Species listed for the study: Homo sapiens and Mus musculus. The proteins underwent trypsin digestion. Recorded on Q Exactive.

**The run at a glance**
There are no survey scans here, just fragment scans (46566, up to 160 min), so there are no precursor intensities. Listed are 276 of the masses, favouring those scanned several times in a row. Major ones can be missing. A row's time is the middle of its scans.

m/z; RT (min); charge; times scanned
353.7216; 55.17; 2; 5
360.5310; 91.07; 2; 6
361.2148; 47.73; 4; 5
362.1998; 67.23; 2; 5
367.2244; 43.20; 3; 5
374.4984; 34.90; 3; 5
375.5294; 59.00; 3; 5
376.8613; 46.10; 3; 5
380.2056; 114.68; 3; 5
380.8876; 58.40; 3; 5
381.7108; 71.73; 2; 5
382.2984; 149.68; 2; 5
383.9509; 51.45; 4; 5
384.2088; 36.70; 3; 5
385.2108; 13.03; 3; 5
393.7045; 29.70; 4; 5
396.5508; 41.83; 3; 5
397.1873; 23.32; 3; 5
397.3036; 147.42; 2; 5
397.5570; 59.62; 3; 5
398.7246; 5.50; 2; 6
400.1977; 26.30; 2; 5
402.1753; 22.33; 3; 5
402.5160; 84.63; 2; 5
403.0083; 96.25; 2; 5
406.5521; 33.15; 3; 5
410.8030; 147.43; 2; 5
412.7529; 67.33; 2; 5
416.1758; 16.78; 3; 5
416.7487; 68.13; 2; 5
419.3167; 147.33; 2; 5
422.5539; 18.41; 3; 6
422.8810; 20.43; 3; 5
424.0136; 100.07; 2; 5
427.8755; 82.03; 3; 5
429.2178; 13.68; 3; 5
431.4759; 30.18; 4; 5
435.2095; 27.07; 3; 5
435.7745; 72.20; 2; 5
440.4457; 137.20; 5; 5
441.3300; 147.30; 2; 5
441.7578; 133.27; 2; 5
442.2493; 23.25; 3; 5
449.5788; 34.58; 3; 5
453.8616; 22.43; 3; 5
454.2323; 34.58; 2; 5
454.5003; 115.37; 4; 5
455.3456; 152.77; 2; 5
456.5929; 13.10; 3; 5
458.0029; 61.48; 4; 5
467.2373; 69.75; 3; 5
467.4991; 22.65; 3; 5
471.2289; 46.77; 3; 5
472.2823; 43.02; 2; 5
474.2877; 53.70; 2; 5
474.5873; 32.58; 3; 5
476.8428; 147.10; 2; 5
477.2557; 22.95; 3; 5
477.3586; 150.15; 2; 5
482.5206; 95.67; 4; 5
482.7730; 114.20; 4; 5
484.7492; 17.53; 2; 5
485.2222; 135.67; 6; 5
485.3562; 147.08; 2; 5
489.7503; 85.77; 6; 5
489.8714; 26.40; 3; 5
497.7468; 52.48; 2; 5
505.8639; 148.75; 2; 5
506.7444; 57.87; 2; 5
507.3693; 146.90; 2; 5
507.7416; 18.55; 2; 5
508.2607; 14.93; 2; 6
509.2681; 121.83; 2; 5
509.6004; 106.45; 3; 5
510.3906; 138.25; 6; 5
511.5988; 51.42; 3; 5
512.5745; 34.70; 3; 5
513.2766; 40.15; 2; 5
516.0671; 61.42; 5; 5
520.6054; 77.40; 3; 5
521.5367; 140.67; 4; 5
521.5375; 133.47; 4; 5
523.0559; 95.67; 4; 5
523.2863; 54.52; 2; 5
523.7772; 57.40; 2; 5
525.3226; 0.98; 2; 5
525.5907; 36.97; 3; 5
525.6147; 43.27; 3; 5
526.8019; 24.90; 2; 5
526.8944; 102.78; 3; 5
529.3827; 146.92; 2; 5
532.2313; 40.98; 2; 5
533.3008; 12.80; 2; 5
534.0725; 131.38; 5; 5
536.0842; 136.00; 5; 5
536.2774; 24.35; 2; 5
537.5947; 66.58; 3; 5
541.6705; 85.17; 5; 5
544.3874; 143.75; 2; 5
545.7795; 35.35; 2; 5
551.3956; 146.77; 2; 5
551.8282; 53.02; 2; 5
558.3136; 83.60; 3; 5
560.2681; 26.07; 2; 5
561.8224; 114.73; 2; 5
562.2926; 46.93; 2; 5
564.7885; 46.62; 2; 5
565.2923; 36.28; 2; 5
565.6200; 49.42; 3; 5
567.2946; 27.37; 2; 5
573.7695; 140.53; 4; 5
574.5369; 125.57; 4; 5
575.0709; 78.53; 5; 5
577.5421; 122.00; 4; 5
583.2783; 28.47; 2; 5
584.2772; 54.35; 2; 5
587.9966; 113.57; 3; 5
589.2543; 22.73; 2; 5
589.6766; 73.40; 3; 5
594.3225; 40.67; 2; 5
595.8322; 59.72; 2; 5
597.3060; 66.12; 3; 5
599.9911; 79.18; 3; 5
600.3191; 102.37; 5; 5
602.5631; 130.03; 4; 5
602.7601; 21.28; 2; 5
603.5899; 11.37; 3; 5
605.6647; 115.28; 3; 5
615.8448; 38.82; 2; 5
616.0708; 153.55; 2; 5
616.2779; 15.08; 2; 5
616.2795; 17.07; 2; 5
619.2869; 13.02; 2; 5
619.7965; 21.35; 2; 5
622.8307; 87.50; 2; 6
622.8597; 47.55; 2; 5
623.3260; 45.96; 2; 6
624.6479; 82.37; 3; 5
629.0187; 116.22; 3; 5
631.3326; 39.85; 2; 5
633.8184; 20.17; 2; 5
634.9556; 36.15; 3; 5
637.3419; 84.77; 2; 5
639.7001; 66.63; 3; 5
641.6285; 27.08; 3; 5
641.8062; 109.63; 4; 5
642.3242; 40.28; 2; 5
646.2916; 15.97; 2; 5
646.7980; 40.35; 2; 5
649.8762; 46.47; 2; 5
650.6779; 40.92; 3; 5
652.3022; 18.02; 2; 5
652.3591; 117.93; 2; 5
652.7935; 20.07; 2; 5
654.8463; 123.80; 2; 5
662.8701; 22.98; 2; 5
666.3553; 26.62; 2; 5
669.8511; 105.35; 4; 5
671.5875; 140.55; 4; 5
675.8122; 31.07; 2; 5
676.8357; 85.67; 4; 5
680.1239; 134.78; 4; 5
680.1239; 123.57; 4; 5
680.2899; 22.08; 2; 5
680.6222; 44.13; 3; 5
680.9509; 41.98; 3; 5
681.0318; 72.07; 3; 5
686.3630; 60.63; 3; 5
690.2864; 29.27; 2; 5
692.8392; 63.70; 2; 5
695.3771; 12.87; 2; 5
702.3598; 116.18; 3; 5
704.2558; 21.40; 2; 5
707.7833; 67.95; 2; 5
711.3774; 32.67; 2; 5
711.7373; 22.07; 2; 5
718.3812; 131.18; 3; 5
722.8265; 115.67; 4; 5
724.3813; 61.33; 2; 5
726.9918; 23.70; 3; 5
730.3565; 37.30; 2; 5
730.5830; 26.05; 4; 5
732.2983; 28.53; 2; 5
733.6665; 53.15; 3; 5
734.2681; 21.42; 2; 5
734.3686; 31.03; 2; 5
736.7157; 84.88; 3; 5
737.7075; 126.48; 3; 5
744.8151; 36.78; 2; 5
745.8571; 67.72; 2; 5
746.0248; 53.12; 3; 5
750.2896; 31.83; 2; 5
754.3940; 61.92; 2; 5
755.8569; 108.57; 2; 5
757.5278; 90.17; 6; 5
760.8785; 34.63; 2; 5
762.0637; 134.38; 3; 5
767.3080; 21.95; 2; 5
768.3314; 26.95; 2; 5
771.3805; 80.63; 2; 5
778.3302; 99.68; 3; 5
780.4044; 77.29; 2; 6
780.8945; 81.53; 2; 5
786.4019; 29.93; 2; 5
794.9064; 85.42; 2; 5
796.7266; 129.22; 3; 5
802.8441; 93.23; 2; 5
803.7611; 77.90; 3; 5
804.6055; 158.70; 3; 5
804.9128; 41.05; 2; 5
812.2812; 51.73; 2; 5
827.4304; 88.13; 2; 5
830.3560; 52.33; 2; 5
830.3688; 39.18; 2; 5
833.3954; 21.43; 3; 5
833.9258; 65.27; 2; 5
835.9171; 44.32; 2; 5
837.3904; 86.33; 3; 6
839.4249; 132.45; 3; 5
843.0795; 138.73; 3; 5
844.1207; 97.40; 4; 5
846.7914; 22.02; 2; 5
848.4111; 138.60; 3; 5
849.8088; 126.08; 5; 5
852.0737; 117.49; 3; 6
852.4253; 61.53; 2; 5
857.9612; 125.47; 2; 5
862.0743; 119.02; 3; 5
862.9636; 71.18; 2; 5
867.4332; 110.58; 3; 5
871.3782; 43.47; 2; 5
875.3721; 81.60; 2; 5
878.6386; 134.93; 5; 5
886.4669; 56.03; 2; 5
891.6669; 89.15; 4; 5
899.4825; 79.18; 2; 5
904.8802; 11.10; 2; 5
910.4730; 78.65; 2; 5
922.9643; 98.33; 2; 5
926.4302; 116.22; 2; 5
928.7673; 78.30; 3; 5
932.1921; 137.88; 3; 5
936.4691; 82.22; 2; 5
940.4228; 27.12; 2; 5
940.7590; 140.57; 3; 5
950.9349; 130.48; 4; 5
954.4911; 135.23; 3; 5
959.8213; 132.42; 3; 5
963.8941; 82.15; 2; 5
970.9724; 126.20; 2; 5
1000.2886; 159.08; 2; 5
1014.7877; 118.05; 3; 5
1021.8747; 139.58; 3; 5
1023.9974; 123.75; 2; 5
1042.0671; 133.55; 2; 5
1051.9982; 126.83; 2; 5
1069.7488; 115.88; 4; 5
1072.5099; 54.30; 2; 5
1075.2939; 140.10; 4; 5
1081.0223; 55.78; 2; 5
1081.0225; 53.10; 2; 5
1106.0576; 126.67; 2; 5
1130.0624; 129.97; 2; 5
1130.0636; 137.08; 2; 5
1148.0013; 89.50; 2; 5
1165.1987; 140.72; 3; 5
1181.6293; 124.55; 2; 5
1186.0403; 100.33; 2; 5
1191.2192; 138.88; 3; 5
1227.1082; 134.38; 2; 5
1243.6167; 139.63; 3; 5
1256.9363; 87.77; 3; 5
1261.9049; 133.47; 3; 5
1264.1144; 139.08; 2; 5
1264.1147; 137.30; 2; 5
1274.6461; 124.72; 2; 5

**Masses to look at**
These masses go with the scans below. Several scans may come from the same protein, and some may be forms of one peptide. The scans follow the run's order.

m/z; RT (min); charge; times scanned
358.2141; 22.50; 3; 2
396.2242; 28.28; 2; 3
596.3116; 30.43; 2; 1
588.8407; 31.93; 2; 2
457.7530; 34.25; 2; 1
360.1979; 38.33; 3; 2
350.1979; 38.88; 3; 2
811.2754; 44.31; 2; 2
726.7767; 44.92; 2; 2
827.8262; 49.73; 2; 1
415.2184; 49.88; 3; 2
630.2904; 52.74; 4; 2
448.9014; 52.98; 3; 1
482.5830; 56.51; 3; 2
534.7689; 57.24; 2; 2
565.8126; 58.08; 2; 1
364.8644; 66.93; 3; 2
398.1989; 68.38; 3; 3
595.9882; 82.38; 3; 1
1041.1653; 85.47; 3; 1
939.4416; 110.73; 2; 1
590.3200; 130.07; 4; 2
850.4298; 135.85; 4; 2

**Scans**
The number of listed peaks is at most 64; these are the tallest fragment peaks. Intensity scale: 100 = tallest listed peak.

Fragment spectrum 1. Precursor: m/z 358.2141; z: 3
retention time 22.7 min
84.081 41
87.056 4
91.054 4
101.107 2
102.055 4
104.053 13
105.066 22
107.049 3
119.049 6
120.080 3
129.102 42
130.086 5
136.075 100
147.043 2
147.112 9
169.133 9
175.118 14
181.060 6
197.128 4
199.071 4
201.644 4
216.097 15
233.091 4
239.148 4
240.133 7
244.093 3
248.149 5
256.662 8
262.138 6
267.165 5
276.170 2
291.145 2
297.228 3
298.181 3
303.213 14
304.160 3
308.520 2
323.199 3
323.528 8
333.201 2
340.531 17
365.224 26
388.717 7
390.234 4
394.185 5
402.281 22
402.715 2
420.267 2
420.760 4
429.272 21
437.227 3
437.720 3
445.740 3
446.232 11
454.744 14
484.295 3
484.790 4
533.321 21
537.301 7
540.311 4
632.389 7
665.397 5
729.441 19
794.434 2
Top hit: SQKPVMVKR (99%)
Source protein: Large ribosomal subunit protein eL28 (RPL28, P46779, Homo sapiens)
Ion assignments: 175.118 (y1+); 303.213 (y2+); 402.281 (y3+); 201.644 (y3++); 533.321 (y4+); 267.165 (y4++); 632.389 (y5+); 729.441 (y6+); 365.224 (y6++); 429.272 (y7++); 216.097 (b2+); 540.311 (b5+); 420.760 (y7-NH3++); 484.790 (y8-NH3++); 199.071 (b2-NH3+); 84.081 (immonium K-NH3); 101.107 (immonium K); 104.053 (immonium M)
Looks chimeric with: YNEKFKDK [z=3] - 147.112 (y1+); 262.138 (y2+); 390.234 (y3+); 537.301 (y4+); 665.397 (y5+); 794.434 (y6+)

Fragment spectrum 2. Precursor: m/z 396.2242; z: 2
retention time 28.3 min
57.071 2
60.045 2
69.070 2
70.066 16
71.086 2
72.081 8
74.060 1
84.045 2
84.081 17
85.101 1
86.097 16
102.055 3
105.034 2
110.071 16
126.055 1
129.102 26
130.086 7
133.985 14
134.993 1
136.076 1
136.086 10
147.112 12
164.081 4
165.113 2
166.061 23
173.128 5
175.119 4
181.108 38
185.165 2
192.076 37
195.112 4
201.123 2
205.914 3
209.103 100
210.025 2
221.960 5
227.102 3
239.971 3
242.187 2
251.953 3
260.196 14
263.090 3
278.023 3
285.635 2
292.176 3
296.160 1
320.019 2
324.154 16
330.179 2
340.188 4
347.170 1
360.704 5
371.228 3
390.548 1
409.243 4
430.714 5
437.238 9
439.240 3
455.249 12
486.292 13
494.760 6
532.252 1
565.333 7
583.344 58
Top hit: AHPPELK (99%)
Source protein: Putative small nuclear ribonucleoprotein G-like protein 15 (SNRPGP15, A8MWD9, Homo sapiens) (or a close relative)
Ion assignments: 147.112 (y1+); 260.196 (y2+); 486.292 (y4+); 583.344 (y5+); 292.176 (y5++); 360.704 (y6++); 209.103 (b2+); 532.252 (b5+); 129.102 (y1-H2O+); 130.086 (y1-NH3+); 242.187 (y2-H2O+); 371.228 (y3-H2O+); 565.333 (y5-H2O+); 181.108 (a2+); 195.112 (internal PP); 227.102 (internal PE); 324.154 (internal PPE); 340.188 (internal PEL); 437.238 (internal PPEL); 70.066 (immonium P); 84.045 (immonium E-H2O); 84.081 (immonium K-NH3); 86.097 (immonium L/I); 102.055 (immonium E); 110.071 (immonium H)

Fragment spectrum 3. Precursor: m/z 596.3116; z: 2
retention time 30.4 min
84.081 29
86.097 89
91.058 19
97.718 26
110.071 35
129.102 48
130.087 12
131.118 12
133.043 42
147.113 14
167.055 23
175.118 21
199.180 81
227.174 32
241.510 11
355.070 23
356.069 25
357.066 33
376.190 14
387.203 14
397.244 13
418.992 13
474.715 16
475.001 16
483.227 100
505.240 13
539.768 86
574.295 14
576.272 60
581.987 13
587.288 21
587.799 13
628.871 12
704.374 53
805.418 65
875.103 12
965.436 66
Top hit: ILC(+57.02)TKAENSR (85%) or ILC(+57.02)TKSENAR (10%)
Source protein: Keratin, type I cytoskeletal 40 (KRT40, Q6A162, Homo sapiens) (or a close relative)
Ion assignments (top candidate): 175.118 (y1+); 376.190 (y3+); 505.240 (y4+); 576.272 (y5+); 704.374 (y6+); 805.418 (y7+); 965.436 (y8+); 483.227 (y8++); 539.768 (y9++); 227.174 (b2+); 387.203 (b3+); 474.715 (y8-NH3++); 199.180 (a2+); 587.799 (precursor-NH3++); 84.081 (immonium K-NH3); 86.097 (immonium L/I); 133.043 (immonium C(cam))

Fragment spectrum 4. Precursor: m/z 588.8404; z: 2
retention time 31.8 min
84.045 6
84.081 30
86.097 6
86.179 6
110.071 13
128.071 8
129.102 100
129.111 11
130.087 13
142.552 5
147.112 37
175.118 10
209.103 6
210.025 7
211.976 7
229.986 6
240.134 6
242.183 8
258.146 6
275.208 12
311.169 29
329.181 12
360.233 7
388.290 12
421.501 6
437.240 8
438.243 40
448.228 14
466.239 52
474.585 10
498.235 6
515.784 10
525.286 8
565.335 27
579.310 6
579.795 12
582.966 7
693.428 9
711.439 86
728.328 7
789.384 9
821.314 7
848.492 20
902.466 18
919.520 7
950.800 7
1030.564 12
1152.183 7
Top hit: (+42.01)-SKAHPPELKK (99%)
Source protein: Putative small nuclear ribonucleoprotein G-like protein 15 (SNRPGP15, A8MWD9, Homo sapiens) (or a close relative)
Ion assignments: 147.112 (y1+); 275.208 (y2+); 388.290 (y3+); 711.439 (y6+); 848.492 (y7+); 919.520 (y8+); 258.146 (b2+); 329.181 (b3+); 466.239 (b4+); 789.384 (b7+); 902.466 (b8+); 1030.564 (b9+); 515.784 (b9++); 129.102 (y1-H2O+); 130.087 (y1-NH3+); 693.428 (y6-H2O+); 240.134 (b2-H2O+); 311.169 (b3-H2O+); 448.228 (b4-H2O+); 438.243 (a4+); 209.103 (internal AH); 242.183 (internal LK); 437.240 (internal PPEL); 565.335 (internal PPELK); 84.045 (immonium E-H2O); 84.081 (immonium K-NH3); 86.097 (immonium L/I); 110.071 (immonium H)

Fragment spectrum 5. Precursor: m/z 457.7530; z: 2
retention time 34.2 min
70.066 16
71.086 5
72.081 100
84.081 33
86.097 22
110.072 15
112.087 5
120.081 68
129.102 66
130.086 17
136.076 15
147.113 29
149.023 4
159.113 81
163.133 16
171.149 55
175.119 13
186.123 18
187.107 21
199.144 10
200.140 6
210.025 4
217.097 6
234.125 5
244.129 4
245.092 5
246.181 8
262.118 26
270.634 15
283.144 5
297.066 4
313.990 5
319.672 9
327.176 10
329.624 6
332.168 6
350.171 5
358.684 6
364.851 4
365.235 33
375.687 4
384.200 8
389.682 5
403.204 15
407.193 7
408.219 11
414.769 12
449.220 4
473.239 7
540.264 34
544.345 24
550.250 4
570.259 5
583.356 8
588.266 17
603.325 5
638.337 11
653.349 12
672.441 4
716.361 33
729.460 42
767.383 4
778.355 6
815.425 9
Top hit: VVKDYYK (99%)
Source protein: Transcription initiation factor TFIID subunit 1 (TAF1, P21675, Homo sapiens) (or a close relative)
Ion assignments: 147.113 (y1+); 473.239 (y3+); 588.266 (y4+); 716.361 (y5+); 358.684 (y5++); 815.425 (y6+); 408.219 (y6++); 199.144 (b2+); 129.102 (y1-H2O+); 130.086 (y1-NH3+); 570.259 (y4-H2O+); 350.171 (y5-NH3++); 171.149 (a2+); 407.193 (internal KDY); 72.081 (immonium V); 84.081 (immonium K-NH3); 136.076 (immonium Y)
Looks chimeric with: SVGKGLQVK [z=2] - 187.107 (b2+); 244.129 (b3+); 246.181 (y2+); 544.345 (y5+); 672.441 (y6+); 729.460 (y7+)

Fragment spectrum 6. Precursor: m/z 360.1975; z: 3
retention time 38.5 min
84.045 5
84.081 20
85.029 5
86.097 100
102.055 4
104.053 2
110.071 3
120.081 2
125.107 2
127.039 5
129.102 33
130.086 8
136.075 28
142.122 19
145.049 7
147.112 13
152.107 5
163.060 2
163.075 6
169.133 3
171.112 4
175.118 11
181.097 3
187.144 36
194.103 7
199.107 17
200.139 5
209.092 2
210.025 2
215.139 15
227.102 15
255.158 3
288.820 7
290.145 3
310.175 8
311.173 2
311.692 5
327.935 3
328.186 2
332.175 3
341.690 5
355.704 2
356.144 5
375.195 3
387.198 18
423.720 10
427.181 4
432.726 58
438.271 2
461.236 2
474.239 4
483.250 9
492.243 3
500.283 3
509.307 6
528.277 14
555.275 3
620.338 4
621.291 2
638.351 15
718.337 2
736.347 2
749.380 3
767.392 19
Top hit: ITPEEAKYK (99%)
Source protein: Small ribosomal subunit protein eS4, X isoform (RPS4X, P62701, Homo sapiens)
Ion assignments: 147.112 (y1+); 310.175 (y2+); 438.271 (y3+); 509.307 (y4+); 255.158 (y4++); 638.351 (y5+); 767.392 (y6+); 432.726 (y7++); 288.820 (y7+++); 483.250 (y8++); 215.139 (b2+); 129.102 (y1-H2O+); 130.086 (y1-NH3+); 620.338 (y5-H2O+); 749.380 (y6-H2O+); 375.195 (y6-H2O++); 423.720 (y7-H2O++); 187.144 (a2+); 171.112 (internal TP-CO); 181.097 (internal TP-H2O); 199.107 (internal TP); 200.139 (internal AK); 209.092 (internal PE-H2O); 227.102 (internal PE); 356.144 (internal PEE); 427.181 (internal PEEA); 492.243 (internal EAKY); 555.275 (internal PEEAK); 718.337 (internal PEEAKY); 84.045 (immonium E-H2O); 84.081 (immonium K-NH3); 86.097 (immonium L/I); 102.055 (immonium E); 136.075 (immonium Y)

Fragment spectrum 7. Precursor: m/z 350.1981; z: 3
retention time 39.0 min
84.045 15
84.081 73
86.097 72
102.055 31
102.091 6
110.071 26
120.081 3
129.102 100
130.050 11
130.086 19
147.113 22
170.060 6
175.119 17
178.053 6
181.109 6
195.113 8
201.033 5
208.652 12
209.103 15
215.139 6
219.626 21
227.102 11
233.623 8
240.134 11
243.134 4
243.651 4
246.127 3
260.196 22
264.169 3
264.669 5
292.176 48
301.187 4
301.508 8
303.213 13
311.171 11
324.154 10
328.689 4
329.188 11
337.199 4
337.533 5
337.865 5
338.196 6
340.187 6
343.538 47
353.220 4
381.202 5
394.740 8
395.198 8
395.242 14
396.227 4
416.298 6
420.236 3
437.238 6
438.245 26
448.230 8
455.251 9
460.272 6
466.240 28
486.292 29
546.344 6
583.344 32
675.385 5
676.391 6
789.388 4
Compared with scan 4, this peptide measures about 128.09 Da lighter. Recurring here: scan 4's b4+, b7+ and y1+. Moved by the same mass: that scan's b2+ to 130.050 (b1+ here), y3+ to 260.196 (y2+ here), y6+ to 583.344 (y5+ here).
Top hit: (+42.01)-SKAHPPELK (99%)
Source protein: Putative small nuclear ribonucleoprotein G-like protein 15 (SNRPGP15, A8MWD9, Homo sapiens) (or a close relative)
Ion assignments: 147.113 (y1+); 260.196 (y2+); 486.292 (y4+); 243.651 (y4++); 583.344 (y5+); 292.176 (y5++); 396.227 (y7++); 460.272 (y8++); 130.050 (b1+); 466.240 (b4+); 233.623 (b4++); 789.388 (b7+); 395.198 (b7++); 129.102 (y1-H2O+); 130.086 (y1-NH3+); 240.134 (b2-H2O+); 311.171 (b3-H2O+); 448.230 (b4-H2O+); 102.055 (a1+); 301.187 (a3+); 438.245 (a4+); 181.109 (internal AH-CO); 195.113 (internal PP); 209.103 (internal AH); 215.139 (internal EL-CO); 227.102 (internal PE); 243.134 (internal EL); 324.154 (internal PPE); 337.199 (internal KAH); 340.187 (internal PEL); 437.238 (internal PPEL); 84.045 (immonium E-H2O); 84.081 (immonium K-NH3); 86.097 (immonium L/I); 110.071 (immonium H)

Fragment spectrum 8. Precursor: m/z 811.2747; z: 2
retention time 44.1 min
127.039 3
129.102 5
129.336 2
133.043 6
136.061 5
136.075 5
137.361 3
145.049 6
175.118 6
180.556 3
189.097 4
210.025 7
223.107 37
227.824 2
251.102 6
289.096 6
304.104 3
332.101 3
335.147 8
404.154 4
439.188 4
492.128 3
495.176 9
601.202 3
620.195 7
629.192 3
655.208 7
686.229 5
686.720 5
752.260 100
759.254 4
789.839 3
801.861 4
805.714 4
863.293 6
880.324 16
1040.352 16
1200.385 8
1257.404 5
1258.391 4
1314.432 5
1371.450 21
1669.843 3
Top hit: SYGGGC(+57.02)C(+57.02)QPC(+57.02)C(+57.02)C(+57.02)R (99%)
Source protein: Keratin-associated protein 2-1 (KRTAP2-1, Q9BYU5, Homo sapiens) (or a close relative), a common contaminant
Ion assignments: 175.118 (y1+); 335.147 (y2+); 495.176 (y3+); 655.208 (y4+); 752.260 (y5+); 880.324 (y6+); 1040.352 (y7+); 1200.385 (y8+); 1257.404 (y9+); 1314.432 (y10+); 1371.450 (y11+); 686.229 (y11++); 251.102 (b2+); 863.293 (y6-NH3+); 759.254 (y12-NH3++); 404.154 (b5-H2O+); 223.107 (a2+); 289.096 (internal C(+57.02)Q); 332.101 (internal GGGC(+57.02)); 133.043 (immonium C(cam)); 136.075 (immonium Y)

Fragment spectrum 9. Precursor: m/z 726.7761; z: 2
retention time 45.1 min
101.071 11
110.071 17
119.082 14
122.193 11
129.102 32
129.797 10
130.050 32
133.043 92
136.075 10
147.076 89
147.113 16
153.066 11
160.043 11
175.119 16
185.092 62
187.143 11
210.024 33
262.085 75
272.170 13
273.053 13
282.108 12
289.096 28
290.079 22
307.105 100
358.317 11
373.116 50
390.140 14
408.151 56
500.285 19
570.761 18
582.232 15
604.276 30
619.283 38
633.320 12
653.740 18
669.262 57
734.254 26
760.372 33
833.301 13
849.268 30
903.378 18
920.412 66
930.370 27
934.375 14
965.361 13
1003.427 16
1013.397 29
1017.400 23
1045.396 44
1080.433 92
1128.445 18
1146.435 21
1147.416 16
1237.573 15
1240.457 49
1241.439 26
Top hit: DPC(+57.02)C(+57.02)C(+57.02)RPVTC(+57.02)Q (99%)
Source protein: Keratin-associated protein 2-1 (KRTAP2-1, Q9BYU5, Homo sapiens) (or a close relative), a common contaminant
Ion assignments: 147.076 (y1+); 307.105 (y2+); 408.151 (y3+); 604.276 (y5+); 760.372 (y6+); 920.412 (y7+); 1080.433 (y8+); 1240.457 (y9+); 669.262 (y10++); 373.116 (b3+); 849.268 (b6+); 1045.396 (b8+); 1146.435 (b9+); 653.740 (b10++); 130.050 (y1-NH3+); 289.096 (y2-H2O+); 290.079 (y2-NH3+); 390.140 (y3-H2O+); 903.378 (y7-NH3+); 1128.445 (b9-H2O+); 185.092 (a2+); 1017.400 (a8+); 262.085 (internal TC(+57.02)); 734.254 (internal PC(+57.02)C(+57.02)C(+57.02)R); 101.071 (immonium Q); 133.043 (immonium C(cam))

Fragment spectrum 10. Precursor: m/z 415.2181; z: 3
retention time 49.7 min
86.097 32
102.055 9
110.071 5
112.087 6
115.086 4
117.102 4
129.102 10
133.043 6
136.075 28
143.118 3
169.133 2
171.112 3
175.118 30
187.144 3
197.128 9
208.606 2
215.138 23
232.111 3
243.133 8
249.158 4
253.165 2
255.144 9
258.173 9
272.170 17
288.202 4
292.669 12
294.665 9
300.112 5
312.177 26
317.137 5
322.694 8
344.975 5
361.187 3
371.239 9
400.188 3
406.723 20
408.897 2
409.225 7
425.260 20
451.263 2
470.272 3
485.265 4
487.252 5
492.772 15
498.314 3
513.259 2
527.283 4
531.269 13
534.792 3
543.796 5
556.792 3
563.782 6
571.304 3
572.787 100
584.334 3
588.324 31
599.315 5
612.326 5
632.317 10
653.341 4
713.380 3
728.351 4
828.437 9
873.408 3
Top hit: VC(+57.02)RPVTC(+57.02)VPR (99%)
Source protein: Keratin-associated protein 2-1 (KRTAP2-1, Q9BYU5, Homo sapiens) (or a close relative), a common contaminant
Ion assignments: 175.118 (y1+); 272.170 (y2+); 371.239 (y3+); 531.269 (y4+); 632.317 (y5+); 828.437 (y7+); 492.772 (y8++); 572.787 (y9++); 208.606 (b3++); 513.259 (b4+); 612.326 (b5+); 713.380 (b6+); 873.408 (b7+); 255.144 (y2-NH3+); 563.782 (y9-H2O++); 232.111 (a2+); 485.265 (a4+); 584.334 (a5+); 112.087 (immonium R-NH3); 133.043 (immonium C(cam))

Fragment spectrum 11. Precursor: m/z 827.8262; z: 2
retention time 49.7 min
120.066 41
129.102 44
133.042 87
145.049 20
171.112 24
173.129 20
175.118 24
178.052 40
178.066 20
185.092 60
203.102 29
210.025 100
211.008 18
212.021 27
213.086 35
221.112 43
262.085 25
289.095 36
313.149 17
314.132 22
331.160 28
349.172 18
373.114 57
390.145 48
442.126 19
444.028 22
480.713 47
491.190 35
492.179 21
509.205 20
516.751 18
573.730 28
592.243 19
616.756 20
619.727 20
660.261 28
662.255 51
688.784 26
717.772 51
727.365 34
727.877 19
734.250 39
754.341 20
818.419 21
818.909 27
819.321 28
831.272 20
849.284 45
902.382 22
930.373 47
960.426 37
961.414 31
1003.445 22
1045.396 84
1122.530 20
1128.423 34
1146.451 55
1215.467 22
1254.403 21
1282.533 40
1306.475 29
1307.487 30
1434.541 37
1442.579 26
Against scan 9, the neutral mass is about 202.10 Da heavier. Shared peaks include that scan's b3+, b6+, b8+ and b9+. Shifted by that mass: that scan's y1+ to 349.172 (y3+ here), y2+ to 509.205 (y4+ here), y8+ to 1282.533 (y10+ here), y9+ to 1442.579 (y11+ here).
Top hit: DPC(+57.02)C(+57.02)C(+57.02)RPVTC(+57.02)QTT (99%)
Source protein: Keratin-associated protein 2-1 (KRTAP2-1, Q9BYU5, Homo sapiens) (or a close relative), a common contaminant
Ion assignments: 120.066 (y1+); 221.112 (y2+); 349.172 (y3+); 509.205 (y4+); 1282.533 (y10+); 1442.579 (y11+); 213.086 (b2+); 373.114 (b3+); 849.284 (b6+); 1045.396 (b8+); 1146.451 (b9+); 573.730 (b9++); 1306.475 (b10+); 1434.541 (b11+); 717.772 (b11++); 203.102 (y2-H2O+); 331.160 (y3-H2O+); 491.190 (y4-H2O+); 492.179 (y4-NH3+); 592.243 (y5-H2O+); 831.272 (b6-H2O+); 1128.423 (b9-H2O+); 185.092 (a2+); 819.321 (precursor-NH3++); 262.085 (internal TC(+57.02)); 289.095 (internal C(+57.02)Q); 390.145 (internal TC(+57.02)Q); 734.250 (internal PC(+57.02)C(+57.02)C(+57.02)R); 133.042 (immonium C(cam)); 1307.487 (b10+ M+1)

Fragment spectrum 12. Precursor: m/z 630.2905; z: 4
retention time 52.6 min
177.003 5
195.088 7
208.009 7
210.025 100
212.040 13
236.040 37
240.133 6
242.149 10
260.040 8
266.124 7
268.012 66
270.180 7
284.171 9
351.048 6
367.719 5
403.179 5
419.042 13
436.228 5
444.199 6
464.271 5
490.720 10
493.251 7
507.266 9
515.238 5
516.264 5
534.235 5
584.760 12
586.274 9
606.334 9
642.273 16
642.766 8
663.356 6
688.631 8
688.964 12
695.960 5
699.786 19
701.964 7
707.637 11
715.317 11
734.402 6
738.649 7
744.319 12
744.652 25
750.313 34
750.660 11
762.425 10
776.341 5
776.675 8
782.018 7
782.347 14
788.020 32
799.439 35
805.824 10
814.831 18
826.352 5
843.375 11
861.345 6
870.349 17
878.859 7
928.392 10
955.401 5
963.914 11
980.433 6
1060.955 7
Top hit: unassigned

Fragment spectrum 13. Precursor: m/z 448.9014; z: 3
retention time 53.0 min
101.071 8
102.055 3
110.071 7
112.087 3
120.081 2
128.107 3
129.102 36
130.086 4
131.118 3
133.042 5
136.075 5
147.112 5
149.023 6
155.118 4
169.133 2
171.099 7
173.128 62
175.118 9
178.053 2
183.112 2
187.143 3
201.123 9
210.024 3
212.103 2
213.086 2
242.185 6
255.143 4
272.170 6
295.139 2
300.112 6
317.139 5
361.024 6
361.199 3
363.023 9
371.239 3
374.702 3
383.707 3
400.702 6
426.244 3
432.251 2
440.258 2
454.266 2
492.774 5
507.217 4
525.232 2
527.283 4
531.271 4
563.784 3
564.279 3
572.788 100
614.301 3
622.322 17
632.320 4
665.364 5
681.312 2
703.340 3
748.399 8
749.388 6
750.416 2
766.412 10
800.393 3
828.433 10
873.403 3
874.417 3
Compared with scan 10, the neutral mass is about 101.05 Da heavier. The peaks in common include that scan's y1+, y2+, y3+, y4+, y5+, y7+, y8++ and y9++. Moved by the same mass: that scan's b4+ to 614.301 (b5+ here).
Top hit: TVC(+57.02)RPVTC(+57.02)VPR (99%)
Source protein: Keratin-associated protein 2-1 (KRTAP2-1, Q9BYU5, Homo sapiens) (or a close relative), a common contaminant
Ion assignments: 175.118 (y1+); 272.170 (y2+); 371.239 (y3+); 531.271 (y4+); 632.320 (y5+); 828.433 (y7+); 492.774 (y8++); 572.788 (y9++); 622.322 (y10++); 201.123 (b2+); 614.301 (b5+); 255.143 (y2-NH3+); 563.784 (y9-H2O++); 564.279 (y9-NH3++); 183.112 (b2-H2O+); 173.128 (a2+); 317.139 (internal C(+57.02)R); 112.087 (immonium R-NH3); 133.042 (immonium C(cam))

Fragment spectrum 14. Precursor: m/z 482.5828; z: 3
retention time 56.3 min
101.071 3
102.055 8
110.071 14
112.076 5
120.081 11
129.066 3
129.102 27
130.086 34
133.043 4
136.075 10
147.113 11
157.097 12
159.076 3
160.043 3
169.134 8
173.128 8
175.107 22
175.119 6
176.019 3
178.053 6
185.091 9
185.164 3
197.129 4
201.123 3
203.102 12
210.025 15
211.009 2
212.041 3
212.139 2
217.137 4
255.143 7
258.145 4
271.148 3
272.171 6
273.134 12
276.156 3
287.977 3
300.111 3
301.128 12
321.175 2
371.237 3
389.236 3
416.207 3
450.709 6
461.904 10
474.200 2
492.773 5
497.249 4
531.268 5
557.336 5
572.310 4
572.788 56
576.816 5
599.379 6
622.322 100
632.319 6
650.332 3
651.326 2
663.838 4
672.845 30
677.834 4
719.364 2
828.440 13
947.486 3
Compared with scan 13, the neutral mass is about 101.04 Da heavier. Recurring here: that scan's y2+, y3+, y4+, y5+, y7+, y8++, y9++ and y10++.
Top hit: TTVC(+57.02)RPVTC(+57.02)VPR (99%)
Source protein: Keratin-associated protein 2-1 (KRTAP2-1, Q9BYU5, Homo sapiens) (or a close relative), a common contaminant
Ion assignments: 175.119 (y1+); 272.171 (y2+); 371.237 (y3+); 531.268 (y4+); 632.319 (y5+); 828.440 (y7+); 492.773 (y8++); 572.788 (y9++); 622.322 (y10++); 672.845 (y11++); 203.102 (b2+); 255.143 (y2-NH3+); 663.838 (y11-H2O++); 185.091 (b2-H2O+); 175.107 (a2+); 169.134 (internal PV-CO); 173.128 (internal TV-CO); 197.129 (internal PV); 201.123 (internal TV); 416.207 (internal VC(+57.02)R); 133.043 (immonium C(cam))

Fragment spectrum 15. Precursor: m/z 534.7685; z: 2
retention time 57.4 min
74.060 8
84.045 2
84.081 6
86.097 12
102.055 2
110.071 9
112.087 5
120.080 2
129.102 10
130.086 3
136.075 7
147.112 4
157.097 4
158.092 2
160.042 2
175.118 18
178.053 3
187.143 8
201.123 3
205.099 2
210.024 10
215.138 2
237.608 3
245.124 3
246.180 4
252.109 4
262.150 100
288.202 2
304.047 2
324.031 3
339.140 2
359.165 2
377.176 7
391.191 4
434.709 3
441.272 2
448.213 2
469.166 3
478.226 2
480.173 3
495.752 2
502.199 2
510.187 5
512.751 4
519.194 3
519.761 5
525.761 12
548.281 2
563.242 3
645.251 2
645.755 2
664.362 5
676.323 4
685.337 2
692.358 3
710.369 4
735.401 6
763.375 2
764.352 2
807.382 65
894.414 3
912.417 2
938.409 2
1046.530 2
Top hit: not identified

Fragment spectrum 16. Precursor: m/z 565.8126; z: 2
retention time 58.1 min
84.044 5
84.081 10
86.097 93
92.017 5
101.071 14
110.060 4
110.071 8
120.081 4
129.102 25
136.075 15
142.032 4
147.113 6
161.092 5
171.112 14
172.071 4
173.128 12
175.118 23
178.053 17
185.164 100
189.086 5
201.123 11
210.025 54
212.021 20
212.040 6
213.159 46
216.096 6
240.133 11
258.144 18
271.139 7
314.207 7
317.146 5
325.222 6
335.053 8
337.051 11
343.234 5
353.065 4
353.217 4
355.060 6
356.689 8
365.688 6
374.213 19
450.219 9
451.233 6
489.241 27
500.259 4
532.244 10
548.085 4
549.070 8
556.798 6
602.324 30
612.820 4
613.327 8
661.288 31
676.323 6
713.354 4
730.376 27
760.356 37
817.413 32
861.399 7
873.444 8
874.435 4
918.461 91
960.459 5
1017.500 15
Top hit: LVTSQIDAQR (99%)
Source protein: THO complex subunit 4 (ALYREF, Q86V81, Homo sapiens)
Ion assignments: 175.118 (y1+); 374.213 (y3+); 489.241 (y4+); 602.324 (y5+); 730.376 (y6+); 817.413 (y7+); 918.461 (y8+); 213.159 (b2+); 314.207 (b3+); 713.354 (y6-NH3+); 356.689 (y6-H2O++); 500.259 (y9-H2O++); 185.164 (a2+); 161.092 (internal TS-CO); 173.128 (internal VT-CO); 189.086 (internal TS); 201.123 (internal VT); 216.096 (internal SQ); 317.146 (internal TSQ); 84.044 (immonium Q-NH3); 86.097 (immonium L/I); 101.071 (immonium Q)

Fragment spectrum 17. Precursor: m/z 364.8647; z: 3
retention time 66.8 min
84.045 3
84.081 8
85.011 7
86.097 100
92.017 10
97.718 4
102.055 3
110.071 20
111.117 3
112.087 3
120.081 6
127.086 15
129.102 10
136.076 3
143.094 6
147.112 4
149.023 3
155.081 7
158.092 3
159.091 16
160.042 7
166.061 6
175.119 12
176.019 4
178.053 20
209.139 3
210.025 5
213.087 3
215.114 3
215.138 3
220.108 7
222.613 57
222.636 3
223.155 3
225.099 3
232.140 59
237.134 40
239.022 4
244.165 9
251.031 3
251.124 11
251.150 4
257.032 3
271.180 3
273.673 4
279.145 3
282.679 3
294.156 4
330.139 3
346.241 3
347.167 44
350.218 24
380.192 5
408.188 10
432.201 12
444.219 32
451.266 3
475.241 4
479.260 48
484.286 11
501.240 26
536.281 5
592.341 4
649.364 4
Top hit: VHIEIGPDGR (99%)
Source protein: Heterogeneous nuclear ribonucleoprotein H (HNRNPH1, P31943, Homo sapiens) (or a close relative)
Ion assignments: 175.119 (y1+); 232.140 (y2+); 347.167 (y3+); 444.219 (y4+); 222.613 (y4++); 501.240 (y5+); 251.124 (y5++); 237.134 (b2+); 350.218 (b3+); 479.260 (b4+); 592.341 (b5+); 649.364 (b6+); 158.092 (y1-NH3+); 215.114 (y2-NH3+); 330.139 (y3-NH3+); 209.139 (a2+); 451.266 (a4+); 127.086 (internal GP-CO); 155.081 (internal GP); 213.087 (internal PD); 223.155 (internal HI-CO); 251.150 (internal HI); 380.192 (internal HIE); 84.045 (immonium E-H2O); 86.097 (immonium L/I); 102.055 (immonium E); 110.071 (immonium H); 112.087 (immonium R-NH3)

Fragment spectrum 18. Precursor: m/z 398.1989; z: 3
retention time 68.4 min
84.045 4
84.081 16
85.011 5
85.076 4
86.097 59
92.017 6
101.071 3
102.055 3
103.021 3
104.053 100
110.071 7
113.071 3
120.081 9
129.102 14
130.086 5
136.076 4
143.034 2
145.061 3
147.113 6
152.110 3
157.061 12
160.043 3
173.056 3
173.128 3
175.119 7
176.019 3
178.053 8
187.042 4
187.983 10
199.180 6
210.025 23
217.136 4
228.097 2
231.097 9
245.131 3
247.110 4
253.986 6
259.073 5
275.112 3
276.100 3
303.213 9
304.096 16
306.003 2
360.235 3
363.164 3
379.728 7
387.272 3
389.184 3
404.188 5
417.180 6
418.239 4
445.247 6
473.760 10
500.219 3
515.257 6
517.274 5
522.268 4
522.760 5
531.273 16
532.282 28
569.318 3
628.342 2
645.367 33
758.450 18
Top hit: MN(+0.98)GMLLNDRK (99%)
Source protein: Polyadenylate-binding protein 1 (PABPC1, P11940, Homo sapiens) (or a close relative)
Ion assignments: 147.113 (y1+); 303.213 (y2+); 152.110 (y2++); 418.239 (y3+); 532.282 (y4+); 645.367 (y5+); 758.450 (y6+); 379.728 (y6++); 445.247 (y7++); 473.760 (y8++); 531.273 (y9++); 304.096 (b3+); 129.102 (y1-H2O+); 130.086 (y1-NH3+); 515.257 (y4-NH3+); 628.342 (y5-NH3+); 522.268 (y9-H2O++); 522.760 (y9-NH3++); 276.100 (a3+); 145.061 (internal N(+0.98)G-CO); 173.056 (internal N(+0.98)G); 217.136 (internal ML-CO); 245.131 (internal ML); 417.180 (internal N(+0.98)GML); 84.081 (immonium K-NH3); 86.097 (immonium L/I); 104.053 (immonium M)

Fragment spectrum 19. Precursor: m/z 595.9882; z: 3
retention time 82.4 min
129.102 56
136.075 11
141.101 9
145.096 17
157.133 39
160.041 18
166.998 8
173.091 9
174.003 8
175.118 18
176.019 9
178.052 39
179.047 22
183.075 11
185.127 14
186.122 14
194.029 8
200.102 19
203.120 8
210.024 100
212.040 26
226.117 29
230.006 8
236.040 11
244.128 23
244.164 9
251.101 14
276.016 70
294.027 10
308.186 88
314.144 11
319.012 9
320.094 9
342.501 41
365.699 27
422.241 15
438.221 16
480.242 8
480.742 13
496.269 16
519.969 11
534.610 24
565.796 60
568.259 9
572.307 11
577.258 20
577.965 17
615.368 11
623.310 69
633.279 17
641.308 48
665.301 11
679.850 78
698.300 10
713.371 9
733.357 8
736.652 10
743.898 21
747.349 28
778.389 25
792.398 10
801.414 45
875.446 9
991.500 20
Top hit: ALDKLDGTEIN(+0.98)GRNIR (99%)
Source protein: Serine/arginine-rich splicing factor 6 (SRSF6, Q13247, Homo sapiens)
Ion assignments: 175.118 (y1+); 615.368 (y5+); 308.186 (y5++); 365.699 (y6++); 422.241 (y7++); 565.796 (y10++); 623.310 (y11++); 679.850 (y12++); 743.898 (y13++); 496.269 (y13+++); 801.414 (y14++); 534.610 (y14+++); 572.307 (y15+++); 185.127 (b2+); 157.133 (a2+)

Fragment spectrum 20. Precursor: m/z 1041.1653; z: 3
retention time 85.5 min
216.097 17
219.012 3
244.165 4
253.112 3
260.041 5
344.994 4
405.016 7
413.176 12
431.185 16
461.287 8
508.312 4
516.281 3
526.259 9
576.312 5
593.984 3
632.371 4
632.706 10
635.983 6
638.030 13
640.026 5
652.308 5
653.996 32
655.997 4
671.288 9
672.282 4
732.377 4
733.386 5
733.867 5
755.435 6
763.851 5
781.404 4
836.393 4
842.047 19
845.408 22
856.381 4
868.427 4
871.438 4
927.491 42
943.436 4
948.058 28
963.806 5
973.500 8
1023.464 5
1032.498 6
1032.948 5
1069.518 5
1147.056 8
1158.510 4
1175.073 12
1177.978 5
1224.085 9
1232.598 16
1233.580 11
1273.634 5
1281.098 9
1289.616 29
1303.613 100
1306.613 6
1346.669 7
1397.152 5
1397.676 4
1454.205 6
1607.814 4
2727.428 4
Top hit: NTNTINN(+0.98)GTQQQAQSMTTTIKPGDDWKK (70%) or NTNTINNGTQQ(+0.98)QAQSMTTTIKPGDDWKK (5%) or NTNTINNGTQQQ(+0.98)AQSMTTTIKPGDDWKK (5%)
Source protein: Probable ATP-dependent RNA helicase DDX6 (DDX6, P26196, Homo sapiens)
Ion assignments (top candidate): 461.287 (y3+); 576.312 (y4+); 845.408 (y7+); 973.500 (y8+); 1607.814 (y14+); 868.427 (y15++); 1175.073 (y21++); 1232.598 (y22++); 1289.616 (y23++); 216.097 (b2+); 431.185 (b4+); 1224.085 (y22-NH3++); 1281.098 (y23-NH3++); 413.176 (b4-H2O+); 526.259 (b5-H2O+)

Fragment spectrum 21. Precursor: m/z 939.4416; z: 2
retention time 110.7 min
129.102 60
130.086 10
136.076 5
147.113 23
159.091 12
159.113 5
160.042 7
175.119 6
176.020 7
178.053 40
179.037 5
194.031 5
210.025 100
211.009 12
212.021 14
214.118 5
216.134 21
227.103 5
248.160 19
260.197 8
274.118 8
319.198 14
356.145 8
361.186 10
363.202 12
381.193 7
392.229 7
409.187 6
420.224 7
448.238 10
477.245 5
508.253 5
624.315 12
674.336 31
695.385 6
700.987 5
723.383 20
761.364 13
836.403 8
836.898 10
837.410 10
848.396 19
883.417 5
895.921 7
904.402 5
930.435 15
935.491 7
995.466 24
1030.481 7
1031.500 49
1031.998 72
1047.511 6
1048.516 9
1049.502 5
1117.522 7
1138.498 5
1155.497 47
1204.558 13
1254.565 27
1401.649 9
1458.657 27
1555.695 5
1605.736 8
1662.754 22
Top hit: SKGFGFVC(+57.02)FSSPEEATK (99%)
Source protein: Polyadenylate-binding protein 1 (PABPC1, P11940, Homo sapiens) (or a close relative)
Ion assignments: 147.113 (y1+); 248.160 (y2+); 319.198 (y3+); 448.238 (y4+); 674.336 (y6+); 761.364 (y7+); 848.396 (y8+); 995.466 (y9+); 1155.497 (y10+); 1254.565 (y11+); 1401.649 (y12+); 1458.657 (y13+); 1605.736 (y14+); 1662.754 (y15+); 895.921 (y16++); 216.134 (b2+); 420.224 (b4+); 477.245 (b5+); 624.315 (b6+); 723.383 (b7+); 883.417 (b8+); 1030.481 (b9+); 1117.522 (b10+); 1204.558 (b11+); 129.102 (y1-H2O+); 130.086 (y1-NH3+); 392.229 (a4+); 695.385 (a7+); 930.435 (precursor-H2O++); 227.103 (internal PE); 356.145 (internal PEE); 409.187 (internal GFGF)

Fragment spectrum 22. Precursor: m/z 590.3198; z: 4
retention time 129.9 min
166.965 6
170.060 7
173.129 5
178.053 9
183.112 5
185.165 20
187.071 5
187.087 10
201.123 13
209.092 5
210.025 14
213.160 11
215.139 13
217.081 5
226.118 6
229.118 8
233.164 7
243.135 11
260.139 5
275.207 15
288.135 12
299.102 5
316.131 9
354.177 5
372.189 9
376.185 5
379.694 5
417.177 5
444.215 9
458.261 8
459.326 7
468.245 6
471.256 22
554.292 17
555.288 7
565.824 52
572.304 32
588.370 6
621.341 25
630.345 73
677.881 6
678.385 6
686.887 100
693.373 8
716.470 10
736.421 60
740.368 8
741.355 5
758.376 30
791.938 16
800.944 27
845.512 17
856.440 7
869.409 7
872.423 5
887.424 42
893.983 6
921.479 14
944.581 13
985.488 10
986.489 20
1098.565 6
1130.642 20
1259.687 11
Top hit: no confident match

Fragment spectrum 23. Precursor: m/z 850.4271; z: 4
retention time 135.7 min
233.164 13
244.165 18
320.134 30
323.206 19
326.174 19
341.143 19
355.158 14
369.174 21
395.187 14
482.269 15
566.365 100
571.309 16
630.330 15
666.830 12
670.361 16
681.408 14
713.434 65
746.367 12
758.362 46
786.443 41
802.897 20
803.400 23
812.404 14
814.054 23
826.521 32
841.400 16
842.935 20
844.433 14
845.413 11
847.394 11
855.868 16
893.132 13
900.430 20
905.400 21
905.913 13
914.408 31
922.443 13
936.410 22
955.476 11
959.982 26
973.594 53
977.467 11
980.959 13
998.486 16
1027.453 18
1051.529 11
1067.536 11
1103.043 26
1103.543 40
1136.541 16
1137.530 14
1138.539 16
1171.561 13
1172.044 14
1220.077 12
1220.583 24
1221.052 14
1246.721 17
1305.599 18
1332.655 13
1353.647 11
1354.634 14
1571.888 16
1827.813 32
Top hit: unidentified

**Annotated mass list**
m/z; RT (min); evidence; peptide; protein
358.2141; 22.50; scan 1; SQKPVMVKR; RPL28
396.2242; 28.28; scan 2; AHPPELK; SNRPGP15 (or a close relative)
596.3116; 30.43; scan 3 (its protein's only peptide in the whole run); ILC(+57.02)TKAENSR; KRT40 (or a close relative) (rests on one peptide)
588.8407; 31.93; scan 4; (+42.01)-SKAHPPELKK; SNRPGP15 (or a close relative)
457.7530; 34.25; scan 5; VVKDYYK; TAF1 (or a close relative)
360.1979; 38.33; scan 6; ITPEEAKYK; RPS4X
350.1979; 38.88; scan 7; (+42.01)-SKAHPPELK; SNRPGP15 (or a close relative)
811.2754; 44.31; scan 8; SYGGGC(+57.02)C(+57.02)QPC(+57.02)C(+57.02)C(+57.02)R; KRTAP2-1 of Homo sapiens (or a close relative), a contaminant
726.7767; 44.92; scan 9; DPC(+57.02)C(+57.02)C(+57.02)RPVTC(+57.02)Q; KRTAP2-1 of Homo sapiens (or a close relative), a contaminant
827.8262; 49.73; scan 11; DPC(+57.02)C(+57.02)C(+57.02)RPVTC(+57.02)QTT; KRTAP2-1 of Homo sapiens (or a close relative), a contaminant
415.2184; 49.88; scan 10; VC(+57.02)RPVTC(+57.02)VPR; KRTAP2-1 of Homo sapiens (or a close relative), a contaminant
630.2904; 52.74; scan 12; not assigned; -
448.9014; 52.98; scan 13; TVC(+57.02)RPVTC(+57.02)VPR; KRTAP2-1 of Homo sapiens (or a close relative), a contaminant
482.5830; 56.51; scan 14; TTVC(+57.02)RPVTC(+57.02)VPR; KRTAP2-1 of Homo sapiens (or a close relative), a contaminant
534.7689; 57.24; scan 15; not assigned; -
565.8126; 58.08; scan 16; LVTSQIDAQR; ALYREF
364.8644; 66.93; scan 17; VHIEIGPDGR; HNRNPH1 (or a close relative)
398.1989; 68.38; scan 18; MN(+0.98)GMLLNDRK; PABPC1 (or a close relative)
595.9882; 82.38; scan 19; ALDKLDGTEIN(+0.98)GRNIR; SRSF6
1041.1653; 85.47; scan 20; NTNTINN(+0.98)GTQQQAQSMTTTIKPGDDWKK (site uncertain); DDX6
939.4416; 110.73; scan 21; SKGFGFVC(+57.02)FSSPEEATK; PABPC1 (or a close relative)
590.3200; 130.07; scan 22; not assigned; -
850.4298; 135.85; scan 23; not assigned; -

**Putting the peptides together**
- Scans 2, 4 and 7: 3 peptides of Putative small nuclear ribonucleoprotein G-like protein 15 (SNRPGP15, A8MWD9, Homo sapiens). These scans cover residues 2-11 of its 76 residues. Each could also come from a close relative.
- Scans 8, 9, 10, 11, 13 and 14: 6 peptides of Keratin-associated protein 2-1 (KRTAP2-1, Q9BYU5, Homo sapiens), a common contaminant. These scans cover residues 14-49 of its 128 residues. Each could also come from a close relative.
- Scans 18 and 21: 2 peptides of Polyadenylate-binding protein 1 (PABPC1, P11940, Homo sapiens). These scans cover residues 158-167 and 332-348 of its 636 residues. Each could also come from a close relative.